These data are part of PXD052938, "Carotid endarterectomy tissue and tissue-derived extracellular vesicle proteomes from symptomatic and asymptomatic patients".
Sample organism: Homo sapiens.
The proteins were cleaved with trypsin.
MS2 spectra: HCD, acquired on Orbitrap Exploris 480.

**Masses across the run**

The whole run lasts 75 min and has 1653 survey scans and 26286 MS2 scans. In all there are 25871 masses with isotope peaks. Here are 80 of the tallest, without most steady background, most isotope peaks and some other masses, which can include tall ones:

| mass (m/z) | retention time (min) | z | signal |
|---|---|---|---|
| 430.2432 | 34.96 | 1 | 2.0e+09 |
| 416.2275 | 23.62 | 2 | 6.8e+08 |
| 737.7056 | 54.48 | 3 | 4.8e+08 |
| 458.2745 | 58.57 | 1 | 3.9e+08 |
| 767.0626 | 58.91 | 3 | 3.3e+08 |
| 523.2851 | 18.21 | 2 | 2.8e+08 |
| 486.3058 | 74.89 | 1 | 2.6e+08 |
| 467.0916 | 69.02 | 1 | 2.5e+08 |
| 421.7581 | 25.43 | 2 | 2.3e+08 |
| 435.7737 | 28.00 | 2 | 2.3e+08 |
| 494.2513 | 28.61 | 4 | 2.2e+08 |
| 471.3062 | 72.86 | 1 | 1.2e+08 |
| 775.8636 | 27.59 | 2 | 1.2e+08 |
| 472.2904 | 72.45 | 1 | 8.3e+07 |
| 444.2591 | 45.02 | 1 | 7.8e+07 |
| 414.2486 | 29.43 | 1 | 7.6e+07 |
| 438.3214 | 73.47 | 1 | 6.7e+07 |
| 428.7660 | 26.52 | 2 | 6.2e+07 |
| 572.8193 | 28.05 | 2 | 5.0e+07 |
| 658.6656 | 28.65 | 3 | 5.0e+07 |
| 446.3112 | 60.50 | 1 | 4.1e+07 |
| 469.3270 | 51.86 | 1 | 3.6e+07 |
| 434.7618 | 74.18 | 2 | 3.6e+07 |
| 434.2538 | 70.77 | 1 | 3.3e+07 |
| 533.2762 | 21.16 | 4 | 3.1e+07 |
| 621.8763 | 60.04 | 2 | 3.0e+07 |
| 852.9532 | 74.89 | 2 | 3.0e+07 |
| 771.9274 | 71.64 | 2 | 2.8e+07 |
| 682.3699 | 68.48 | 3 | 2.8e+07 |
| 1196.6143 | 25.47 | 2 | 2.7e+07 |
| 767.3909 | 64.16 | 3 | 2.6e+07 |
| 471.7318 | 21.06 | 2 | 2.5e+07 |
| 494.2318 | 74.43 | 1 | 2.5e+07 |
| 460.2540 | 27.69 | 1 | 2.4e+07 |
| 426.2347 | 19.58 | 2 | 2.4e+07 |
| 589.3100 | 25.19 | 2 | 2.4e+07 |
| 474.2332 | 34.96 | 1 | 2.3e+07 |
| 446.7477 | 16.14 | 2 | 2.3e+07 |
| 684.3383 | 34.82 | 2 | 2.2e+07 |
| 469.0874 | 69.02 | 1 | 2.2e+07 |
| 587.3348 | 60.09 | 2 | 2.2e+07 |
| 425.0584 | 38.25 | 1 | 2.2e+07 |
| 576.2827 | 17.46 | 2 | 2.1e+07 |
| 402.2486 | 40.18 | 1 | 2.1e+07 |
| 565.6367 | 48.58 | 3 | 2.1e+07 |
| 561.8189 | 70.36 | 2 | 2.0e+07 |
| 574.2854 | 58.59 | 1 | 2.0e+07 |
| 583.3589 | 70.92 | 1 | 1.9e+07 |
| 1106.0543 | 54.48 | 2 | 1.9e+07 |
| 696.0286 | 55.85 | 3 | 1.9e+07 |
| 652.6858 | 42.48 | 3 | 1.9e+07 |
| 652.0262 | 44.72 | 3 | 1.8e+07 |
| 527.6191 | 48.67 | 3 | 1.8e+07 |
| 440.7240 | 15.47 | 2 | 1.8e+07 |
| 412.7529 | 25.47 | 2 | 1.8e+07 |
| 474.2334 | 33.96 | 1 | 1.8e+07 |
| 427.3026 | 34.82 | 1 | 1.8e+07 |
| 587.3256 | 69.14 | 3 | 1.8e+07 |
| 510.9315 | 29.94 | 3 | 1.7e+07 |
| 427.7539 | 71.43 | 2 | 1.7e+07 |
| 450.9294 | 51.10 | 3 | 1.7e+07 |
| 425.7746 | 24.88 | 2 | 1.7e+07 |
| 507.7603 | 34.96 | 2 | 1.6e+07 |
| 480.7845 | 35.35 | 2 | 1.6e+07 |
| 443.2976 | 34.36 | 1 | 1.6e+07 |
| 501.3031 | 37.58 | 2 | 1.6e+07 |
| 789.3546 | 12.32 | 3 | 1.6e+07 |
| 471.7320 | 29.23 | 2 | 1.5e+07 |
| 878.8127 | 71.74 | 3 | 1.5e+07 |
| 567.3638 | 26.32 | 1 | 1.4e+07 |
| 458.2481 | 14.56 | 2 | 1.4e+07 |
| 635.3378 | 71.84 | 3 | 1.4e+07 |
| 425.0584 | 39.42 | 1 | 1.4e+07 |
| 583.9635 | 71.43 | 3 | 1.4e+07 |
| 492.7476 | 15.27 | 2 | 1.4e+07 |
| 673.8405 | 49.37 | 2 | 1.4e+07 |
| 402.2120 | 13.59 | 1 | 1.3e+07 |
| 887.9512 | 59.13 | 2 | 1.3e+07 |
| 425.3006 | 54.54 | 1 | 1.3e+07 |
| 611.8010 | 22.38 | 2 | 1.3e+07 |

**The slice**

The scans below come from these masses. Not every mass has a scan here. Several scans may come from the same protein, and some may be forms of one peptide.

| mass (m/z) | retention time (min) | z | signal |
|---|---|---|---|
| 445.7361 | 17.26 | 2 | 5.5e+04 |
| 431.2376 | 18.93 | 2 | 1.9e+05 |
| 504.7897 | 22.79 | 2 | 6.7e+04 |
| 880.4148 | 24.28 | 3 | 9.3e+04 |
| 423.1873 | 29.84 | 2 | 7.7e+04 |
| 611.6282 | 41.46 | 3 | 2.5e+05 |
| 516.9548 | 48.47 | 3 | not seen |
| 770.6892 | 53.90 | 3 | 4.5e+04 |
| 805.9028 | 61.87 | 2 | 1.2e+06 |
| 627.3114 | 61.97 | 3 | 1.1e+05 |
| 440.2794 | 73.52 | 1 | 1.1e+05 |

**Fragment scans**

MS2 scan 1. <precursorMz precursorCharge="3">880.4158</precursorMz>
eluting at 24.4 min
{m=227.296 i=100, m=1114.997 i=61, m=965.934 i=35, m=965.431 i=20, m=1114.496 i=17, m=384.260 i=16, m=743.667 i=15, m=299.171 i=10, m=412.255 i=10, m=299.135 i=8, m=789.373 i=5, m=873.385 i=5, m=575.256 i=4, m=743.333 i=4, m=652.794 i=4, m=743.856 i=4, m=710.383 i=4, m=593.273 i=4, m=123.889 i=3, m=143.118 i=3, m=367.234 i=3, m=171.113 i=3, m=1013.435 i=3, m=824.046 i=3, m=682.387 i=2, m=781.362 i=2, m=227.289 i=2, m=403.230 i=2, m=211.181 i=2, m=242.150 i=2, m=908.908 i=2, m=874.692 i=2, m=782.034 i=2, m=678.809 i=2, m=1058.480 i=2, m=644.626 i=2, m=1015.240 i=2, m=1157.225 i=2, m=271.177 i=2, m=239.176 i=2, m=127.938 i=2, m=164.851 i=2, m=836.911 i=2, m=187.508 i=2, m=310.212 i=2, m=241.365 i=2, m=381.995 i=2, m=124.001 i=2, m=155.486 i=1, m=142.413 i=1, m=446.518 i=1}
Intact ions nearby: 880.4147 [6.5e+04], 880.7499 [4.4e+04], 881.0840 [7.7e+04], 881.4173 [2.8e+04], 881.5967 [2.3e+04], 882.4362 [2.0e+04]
Possible peptides:
1. GLAGLP(ox)GQP(ox)GPP(ox)GHP(ox)GPP(ox)GEP(ox)GTDGAAGK (30%)
Assigned peaks: a2 143.118, b2 171.113, b3 242.150, a4 271.177, internal P(ox)GQ 299.135, b4 299.171, a5 384.260, y5 403.230, b5 412.255, internal P(ox)GPP(ox)GH 575.256, y13++ 593.273, a8 682.387, b8 710.383, y9 789.373, y20++ 908.908, y21++ 965.431, y21++ isotope 965.934, y24++ 1114.496

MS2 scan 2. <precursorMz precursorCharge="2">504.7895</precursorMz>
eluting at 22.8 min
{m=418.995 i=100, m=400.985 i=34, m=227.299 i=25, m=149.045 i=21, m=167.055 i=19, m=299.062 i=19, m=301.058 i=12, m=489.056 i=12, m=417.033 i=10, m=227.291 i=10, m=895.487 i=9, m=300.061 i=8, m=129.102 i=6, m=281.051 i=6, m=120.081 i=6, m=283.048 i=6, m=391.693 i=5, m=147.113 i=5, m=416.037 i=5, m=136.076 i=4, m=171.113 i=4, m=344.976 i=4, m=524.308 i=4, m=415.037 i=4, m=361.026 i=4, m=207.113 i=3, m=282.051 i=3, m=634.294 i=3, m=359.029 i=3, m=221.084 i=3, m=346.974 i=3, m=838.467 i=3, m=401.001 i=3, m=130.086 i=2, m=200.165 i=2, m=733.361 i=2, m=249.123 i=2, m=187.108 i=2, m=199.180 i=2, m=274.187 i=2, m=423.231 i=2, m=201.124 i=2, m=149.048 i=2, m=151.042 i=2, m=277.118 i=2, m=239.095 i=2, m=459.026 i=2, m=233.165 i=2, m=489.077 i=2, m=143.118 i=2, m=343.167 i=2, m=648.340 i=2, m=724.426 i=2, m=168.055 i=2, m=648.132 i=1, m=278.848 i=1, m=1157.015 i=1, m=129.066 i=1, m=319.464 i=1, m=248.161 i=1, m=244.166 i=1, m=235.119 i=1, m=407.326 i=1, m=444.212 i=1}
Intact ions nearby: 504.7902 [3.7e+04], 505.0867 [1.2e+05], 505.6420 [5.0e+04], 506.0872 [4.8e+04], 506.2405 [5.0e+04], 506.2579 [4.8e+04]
Possible peptides:
1. IGNTVYITK (90%)
Assigned peaks: y1-H2O 129.102, y1-NH3 130.086, imm. Y 136.076, a2 143.118, y1 147.113, b2 171.113, y2 248.161, y4 524.308, b6 648.340, y6 724.426, y7 838.467, y8 895.487

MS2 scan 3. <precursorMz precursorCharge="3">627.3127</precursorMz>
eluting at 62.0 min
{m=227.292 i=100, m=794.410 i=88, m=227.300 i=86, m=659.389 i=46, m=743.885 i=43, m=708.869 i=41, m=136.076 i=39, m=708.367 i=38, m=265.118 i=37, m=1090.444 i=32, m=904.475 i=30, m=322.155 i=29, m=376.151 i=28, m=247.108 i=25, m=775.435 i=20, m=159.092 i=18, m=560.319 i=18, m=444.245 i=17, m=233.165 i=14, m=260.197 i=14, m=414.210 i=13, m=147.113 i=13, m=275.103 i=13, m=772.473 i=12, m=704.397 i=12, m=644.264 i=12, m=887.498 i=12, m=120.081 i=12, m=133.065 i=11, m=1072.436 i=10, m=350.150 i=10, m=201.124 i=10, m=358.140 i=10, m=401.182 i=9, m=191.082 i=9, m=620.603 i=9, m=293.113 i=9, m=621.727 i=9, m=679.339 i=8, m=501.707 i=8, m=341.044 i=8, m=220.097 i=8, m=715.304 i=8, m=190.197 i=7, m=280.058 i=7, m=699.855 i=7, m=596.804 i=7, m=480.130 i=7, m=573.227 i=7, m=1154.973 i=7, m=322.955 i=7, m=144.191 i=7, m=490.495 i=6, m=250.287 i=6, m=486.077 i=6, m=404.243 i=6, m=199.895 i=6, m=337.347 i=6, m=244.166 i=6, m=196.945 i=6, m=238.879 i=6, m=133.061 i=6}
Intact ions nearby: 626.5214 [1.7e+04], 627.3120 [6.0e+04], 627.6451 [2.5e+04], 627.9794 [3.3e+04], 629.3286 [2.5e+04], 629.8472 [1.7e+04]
Possible peptides:
1. EYTAGREADDIVNWLK (99%)
Assigned peaks: imm. Y 136.076, y1 147.113, imm. W 159.092, y2 260.197, a2 265.118, b2-H2O 275.103, b2 293.113, b3-H2O 376.151, internal AGRE 414.210, y4 560.319, y5 659.389, y12-NH3++ 699.855, y12++ 708.367, y12++ isotope 708.869, y13++ 743.885, y6 772.473, y14++ 794.410, y7 887.498, b10-H2O 1090.444

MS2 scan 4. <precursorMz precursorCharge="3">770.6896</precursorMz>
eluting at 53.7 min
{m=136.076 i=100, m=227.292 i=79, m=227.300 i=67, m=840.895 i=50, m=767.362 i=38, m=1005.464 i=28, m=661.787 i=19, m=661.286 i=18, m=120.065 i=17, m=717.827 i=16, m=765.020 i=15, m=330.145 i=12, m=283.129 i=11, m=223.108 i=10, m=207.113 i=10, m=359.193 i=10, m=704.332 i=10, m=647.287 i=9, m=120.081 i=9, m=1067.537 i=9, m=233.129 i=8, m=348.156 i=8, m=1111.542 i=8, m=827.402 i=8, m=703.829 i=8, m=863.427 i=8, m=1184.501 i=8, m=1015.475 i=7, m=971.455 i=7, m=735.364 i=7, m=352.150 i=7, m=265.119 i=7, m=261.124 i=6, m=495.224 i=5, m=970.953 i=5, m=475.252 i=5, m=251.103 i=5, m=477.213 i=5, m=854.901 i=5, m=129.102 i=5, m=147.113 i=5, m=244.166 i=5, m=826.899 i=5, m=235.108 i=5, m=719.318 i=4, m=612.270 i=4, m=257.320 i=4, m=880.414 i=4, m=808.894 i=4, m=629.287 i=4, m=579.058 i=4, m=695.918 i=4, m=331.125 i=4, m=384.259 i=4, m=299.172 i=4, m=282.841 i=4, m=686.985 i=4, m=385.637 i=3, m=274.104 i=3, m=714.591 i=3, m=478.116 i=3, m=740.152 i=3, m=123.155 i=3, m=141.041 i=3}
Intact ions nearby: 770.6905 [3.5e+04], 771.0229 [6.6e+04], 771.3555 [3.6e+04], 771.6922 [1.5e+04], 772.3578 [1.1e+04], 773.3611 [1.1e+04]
Possible peptides:
1. AYISM(ox)HSYSQHIVFPYSYT (95%)
Assigned peaks: y1 120.065, imm. F 120.081, imm. Y 136.076, a2 207.113, internal SY-CO 223.108, internal PY-CO 233.129, b2 235.108, internal SY 251.103, internal PY 261.124, y2-H2O 265.119, y2 283.129, internal ISM(ox) 348.156, y3-H2O 352.150, internal FPYS 495.224, y5-H2O 612.270, b11++ 661.286, b11++ isotope 661.787, b12++ 717.827, b6 719.318, precursor-NH3+++ 765.020, b13++ 767.362, b14++ 840.895, b15-H2O++ 880.414, b16++ 970.953, b16++ isotope 971.455, b17-H2O++ 1005.464, b10 1184.501

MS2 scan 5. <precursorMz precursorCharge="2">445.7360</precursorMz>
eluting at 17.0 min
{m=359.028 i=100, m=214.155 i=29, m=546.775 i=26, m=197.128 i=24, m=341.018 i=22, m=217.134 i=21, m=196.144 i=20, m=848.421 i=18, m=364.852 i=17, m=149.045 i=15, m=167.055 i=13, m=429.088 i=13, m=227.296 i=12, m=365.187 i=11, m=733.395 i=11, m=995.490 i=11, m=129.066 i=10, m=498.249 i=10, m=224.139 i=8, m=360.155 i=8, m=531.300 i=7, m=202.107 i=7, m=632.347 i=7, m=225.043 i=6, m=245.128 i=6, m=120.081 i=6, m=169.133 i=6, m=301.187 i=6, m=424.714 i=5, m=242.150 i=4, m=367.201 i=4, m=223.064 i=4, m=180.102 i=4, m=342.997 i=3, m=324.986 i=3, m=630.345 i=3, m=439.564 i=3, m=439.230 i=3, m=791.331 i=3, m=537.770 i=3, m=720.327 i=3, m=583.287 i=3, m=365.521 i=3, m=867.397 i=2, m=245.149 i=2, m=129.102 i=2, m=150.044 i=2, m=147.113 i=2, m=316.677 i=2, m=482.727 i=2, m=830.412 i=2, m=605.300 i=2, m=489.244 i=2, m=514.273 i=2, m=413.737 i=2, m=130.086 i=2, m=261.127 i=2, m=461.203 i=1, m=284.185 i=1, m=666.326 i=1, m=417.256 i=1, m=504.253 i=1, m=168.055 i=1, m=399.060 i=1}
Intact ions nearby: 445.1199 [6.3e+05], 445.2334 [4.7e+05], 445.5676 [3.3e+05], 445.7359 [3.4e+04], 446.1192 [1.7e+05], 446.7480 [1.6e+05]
Possible peptides: no reliable match

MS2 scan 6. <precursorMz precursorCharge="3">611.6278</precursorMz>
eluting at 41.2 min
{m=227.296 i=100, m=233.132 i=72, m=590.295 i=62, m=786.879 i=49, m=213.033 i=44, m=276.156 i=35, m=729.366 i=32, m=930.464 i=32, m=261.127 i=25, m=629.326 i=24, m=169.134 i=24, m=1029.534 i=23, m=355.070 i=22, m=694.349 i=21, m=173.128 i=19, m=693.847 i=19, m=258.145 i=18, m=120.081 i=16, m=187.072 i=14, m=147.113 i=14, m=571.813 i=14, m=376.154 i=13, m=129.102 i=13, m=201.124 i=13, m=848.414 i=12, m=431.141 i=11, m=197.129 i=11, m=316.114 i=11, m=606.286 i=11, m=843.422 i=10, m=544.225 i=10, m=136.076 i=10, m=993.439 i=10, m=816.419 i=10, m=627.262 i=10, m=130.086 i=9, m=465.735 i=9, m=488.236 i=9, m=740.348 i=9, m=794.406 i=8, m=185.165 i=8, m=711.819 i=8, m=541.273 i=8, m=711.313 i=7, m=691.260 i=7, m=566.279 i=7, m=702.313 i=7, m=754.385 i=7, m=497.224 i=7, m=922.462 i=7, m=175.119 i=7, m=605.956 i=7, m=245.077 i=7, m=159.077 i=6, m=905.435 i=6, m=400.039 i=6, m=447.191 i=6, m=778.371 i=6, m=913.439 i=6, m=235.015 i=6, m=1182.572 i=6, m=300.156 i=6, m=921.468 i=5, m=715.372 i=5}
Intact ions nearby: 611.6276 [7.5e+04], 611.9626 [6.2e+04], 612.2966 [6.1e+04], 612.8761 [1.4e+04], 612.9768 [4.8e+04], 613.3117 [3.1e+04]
Possible peptides:
1. M(ox)LDAEDIVNTARPDEK (99%)
Assigned peaks: y1-H2O 129.102, y1-NH3 130.086, y1 147.113, internal DA-CO 159.077, internal DA 187.072, b2-CH4SO 197.129, a2 233.132, internal ED 245.077, y2-H2O 258.145, b2 261.127, y2 276.156, internal LDA 300.156, internal DAE 316.114, b3 376.154, internal DAED 431.141, b4 447.191, y8++ 465.735, y4 488.236, y10++ 571.813, precursor-CH4SO+++ 590.295, precursor-NH3+++ 605.956, precursor-NH3+++ isotope 606.286, b6-CH4SO 627.262, y11++ 629.326, b6 691.260, y12++ 693.847, y12++ isotope 694.349, y6 715.372, y13++ 729.366, b7-CH4SO 740.348, y14-NH3++ 778.371, y14++ 786.879, y7 816.419, y15++ 843.422, y8-NH3 913.439, y8 930.464, y9 1029.534

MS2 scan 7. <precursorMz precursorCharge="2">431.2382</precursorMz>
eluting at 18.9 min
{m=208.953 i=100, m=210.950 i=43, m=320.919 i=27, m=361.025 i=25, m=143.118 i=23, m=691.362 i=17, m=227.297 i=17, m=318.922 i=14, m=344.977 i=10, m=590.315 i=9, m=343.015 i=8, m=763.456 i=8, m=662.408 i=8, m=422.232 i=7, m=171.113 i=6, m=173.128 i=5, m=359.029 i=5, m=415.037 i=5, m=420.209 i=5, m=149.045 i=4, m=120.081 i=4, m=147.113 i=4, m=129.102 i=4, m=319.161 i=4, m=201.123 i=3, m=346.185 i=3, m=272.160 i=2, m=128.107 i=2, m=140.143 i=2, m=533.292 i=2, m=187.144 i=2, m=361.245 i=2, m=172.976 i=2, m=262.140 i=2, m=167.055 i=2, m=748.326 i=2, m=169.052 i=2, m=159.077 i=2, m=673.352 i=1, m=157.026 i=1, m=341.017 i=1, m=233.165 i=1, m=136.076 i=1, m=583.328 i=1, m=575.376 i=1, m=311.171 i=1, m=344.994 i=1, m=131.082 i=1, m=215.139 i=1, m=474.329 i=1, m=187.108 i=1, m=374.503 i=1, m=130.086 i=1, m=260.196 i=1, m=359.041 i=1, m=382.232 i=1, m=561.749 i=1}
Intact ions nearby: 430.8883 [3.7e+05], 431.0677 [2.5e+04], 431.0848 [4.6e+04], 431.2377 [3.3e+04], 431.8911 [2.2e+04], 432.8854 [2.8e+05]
Possible peptides:
1. GLTGLTGDK (99%)
Assigned peaks: y1-H2O 129.102, y1-NH3 130.086, a2 143.118, y1 147.113, b2 171.113, y2 262.140, b3 272.160, b4-H2O 311.171, y3 319.161, y7++ 346.185, y4 420.209, precursor-H2O++ 422.232, y5 533.292, y6 590.315, y7-H2O 673.352, y7 691.362
Likely interfering peptide: VTSTLTIK [z=2] - b2 201.123, y2 260.196, y3 361.245, y4 474.329, y5 575.376, y6 662.408, y7 763.456

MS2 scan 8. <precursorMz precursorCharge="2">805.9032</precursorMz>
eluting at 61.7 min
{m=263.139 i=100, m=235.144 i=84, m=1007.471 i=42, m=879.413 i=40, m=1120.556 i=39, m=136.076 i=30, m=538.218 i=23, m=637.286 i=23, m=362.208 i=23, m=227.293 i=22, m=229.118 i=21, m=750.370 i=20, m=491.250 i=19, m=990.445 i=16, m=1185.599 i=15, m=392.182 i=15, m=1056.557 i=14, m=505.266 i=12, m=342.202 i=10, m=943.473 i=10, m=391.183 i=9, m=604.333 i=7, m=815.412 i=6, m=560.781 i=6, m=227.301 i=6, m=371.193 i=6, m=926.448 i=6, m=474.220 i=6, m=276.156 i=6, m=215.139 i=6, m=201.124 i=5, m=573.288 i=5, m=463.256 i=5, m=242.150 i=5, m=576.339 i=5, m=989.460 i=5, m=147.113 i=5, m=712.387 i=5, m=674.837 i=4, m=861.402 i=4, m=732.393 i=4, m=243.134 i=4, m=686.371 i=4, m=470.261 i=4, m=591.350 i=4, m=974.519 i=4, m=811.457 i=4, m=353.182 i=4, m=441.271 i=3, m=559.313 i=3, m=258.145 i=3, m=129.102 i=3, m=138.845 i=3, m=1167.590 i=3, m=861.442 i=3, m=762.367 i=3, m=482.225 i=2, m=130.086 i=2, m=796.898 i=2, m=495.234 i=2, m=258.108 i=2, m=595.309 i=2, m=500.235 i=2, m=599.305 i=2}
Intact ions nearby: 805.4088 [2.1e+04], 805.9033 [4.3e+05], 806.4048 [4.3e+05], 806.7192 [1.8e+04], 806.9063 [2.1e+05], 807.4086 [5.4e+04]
Possible peptides:
1. VYVELQELVM(ox)DEK (99%)
Assigned peaks: y1-H2O 129.102, y1-NH3 130.086, imm. Y 136.076, y1 147.113, internal VE-CO 201.124, internal EL-CO 215.139, internal VE 229.118, a2 235.144, internal LQ 242.150, internal EL 243.134, internal QE 258.108, y2-H2O 258.145, b2 263.139, y2 276.156, internal VEL 342.202, internal ELQ-H2O 353.182, b3 362.208, internal ELQ 371.193, y3 391.183, internal YVE 392.182, a4 463.256, internal VELQ 470.261, y4-CH4SO 474.220, b4 491.250, y8-H2O++ 495.234, internal ELQE 500.235, internal YVEL 505.266, y4 538.218, y9++ 560.781, y5-CH4SO 573.288, a5 576.339, b5 604.333, y5 637.286, y11++ 674.837, y6-CH4SO 686.371, b6 732.393, y6 750.370, precursor-H2O++ 796.898, y7-CH4SO 815.412, y7-H2O 861.402, b7 861.442, y7 879.413, y8-CH4SO 943.473, b8 974.519, y8-H2O 989.460, y8-NH3 990.445, y8 1007.471, b9-NH3 1056.557, y9 1120.556, y10-CH4SO 1185.599

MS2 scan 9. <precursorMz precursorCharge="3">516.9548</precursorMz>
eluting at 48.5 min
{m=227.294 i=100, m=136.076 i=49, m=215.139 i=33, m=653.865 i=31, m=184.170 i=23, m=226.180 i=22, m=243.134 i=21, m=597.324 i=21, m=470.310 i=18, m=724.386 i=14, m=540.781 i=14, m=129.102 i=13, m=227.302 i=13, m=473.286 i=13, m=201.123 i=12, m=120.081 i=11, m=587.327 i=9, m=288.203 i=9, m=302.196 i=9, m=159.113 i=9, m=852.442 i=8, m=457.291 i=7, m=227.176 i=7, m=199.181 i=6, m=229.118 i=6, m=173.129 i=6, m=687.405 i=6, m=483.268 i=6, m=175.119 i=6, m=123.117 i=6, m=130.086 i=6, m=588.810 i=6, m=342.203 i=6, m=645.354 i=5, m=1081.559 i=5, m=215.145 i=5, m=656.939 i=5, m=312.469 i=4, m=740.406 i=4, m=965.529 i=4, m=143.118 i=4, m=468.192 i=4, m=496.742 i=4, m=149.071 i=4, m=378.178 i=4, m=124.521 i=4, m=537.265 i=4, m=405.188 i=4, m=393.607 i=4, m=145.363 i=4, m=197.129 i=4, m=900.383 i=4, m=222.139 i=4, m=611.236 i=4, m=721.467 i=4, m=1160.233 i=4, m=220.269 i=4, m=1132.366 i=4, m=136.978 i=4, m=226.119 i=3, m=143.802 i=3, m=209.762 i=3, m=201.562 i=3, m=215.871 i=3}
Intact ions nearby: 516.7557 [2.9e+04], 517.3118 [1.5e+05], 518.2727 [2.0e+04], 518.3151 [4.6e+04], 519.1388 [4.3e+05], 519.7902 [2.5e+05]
Possible peptides:
1. LEILDLQHNNLAR (99%)
Assigned peaks: y1 175.119, a2 215.139, b2 243.134, internal ILD 342.203, y4 473.286, y8++ 483.268, y9++ 540.781, y5 587.327, y10-NH3++ 588.810, y10++ 597.324, y11-NH3++ 645.354, y11++ 653.865, y6 724.386, y7 852.442, y8 965.529

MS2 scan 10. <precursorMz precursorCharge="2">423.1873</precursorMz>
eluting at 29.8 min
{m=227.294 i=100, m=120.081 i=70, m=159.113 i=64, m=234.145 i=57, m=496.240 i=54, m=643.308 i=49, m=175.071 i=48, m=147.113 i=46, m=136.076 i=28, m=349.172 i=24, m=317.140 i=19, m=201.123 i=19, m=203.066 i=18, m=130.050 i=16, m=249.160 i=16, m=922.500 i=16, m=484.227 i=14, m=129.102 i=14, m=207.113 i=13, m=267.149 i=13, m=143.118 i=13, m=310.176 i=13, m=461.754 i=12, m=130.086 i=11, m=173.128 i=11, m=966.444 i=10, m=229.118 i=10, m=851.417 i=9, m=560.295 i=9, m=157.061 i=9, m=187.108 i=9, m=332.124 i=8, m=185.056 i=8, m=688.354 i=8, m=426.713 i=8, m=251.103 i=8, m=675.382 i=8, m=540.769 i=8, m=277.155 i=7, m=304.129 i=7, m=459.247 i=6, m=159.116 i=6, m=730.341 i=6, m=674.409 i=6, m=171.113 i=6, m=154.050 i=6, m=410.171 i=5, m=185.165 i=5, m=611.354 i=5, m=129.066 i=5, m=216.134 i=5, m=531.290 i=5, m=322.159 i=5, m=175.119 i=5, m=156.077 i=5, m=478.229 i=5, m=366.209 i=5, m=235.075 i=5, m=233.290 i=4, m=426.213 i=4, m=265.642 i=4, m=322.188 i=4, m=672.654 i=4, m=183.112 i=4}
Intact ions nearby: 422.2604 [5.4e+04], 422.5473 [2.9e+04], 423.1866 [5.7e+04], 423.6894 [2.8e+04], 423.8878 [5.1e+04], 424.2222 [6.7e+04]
Possible peptides:
1. DSFFDSK (99%)
Assigned peaks: imm. F 120.081, y1-H2O 129.102, y1-NH3 130.086, y1 147.113, a2 175.071, b2-H2O 185.056, b2 203.066, y2-H2O 216.134, y2 234.145, y5++ 322.159, b3-H2O 332.124, y3 349.172, internal FFD 410.171, y4-H2O 478.229, y4 496.240, y5 643.308, y6 730.341

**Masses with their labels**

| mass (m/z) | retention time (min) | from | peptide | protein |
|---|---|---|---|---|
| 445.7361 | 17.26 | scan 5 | unassigned | - |
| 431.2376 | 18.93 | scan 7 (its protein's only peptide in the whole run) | GLTGLTGDK | COL16A1 (rests on one peptide) |
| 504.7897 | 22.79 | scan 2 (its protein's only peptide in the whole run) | IGNTVYITK | ADAMTSL3 (rests on one peptide) |
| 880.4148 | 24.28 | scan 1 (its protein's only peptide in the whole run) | GLAGLP(ox)GQP(ox)GPP(ox)GHP(ox)GPP(ox)GEP(ox)GTDGAAGK (only a guess) | COL16A1, if the peptide is right (rests on one peptide) |
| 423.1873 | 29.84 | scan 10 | DSFFDSK | ANO1 |
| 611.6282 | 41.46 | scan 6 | M(ox)LDAEDIVNTARPDEK | ACTN4 |
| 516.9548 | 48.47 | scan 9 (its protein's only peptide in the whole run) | LEILDLQHNNLAR | TLR3 (rests on one peptide) |
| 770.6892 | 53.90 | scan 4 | AYISM(ox)HSYSQHIVFPYSYT | CPB2 |
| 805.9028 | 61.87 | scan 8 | VYVELQELVM(ox)DEK | SLC4A1 |
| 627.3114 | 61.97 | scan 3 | EYTAGREADDIVNWLK | P4HB |
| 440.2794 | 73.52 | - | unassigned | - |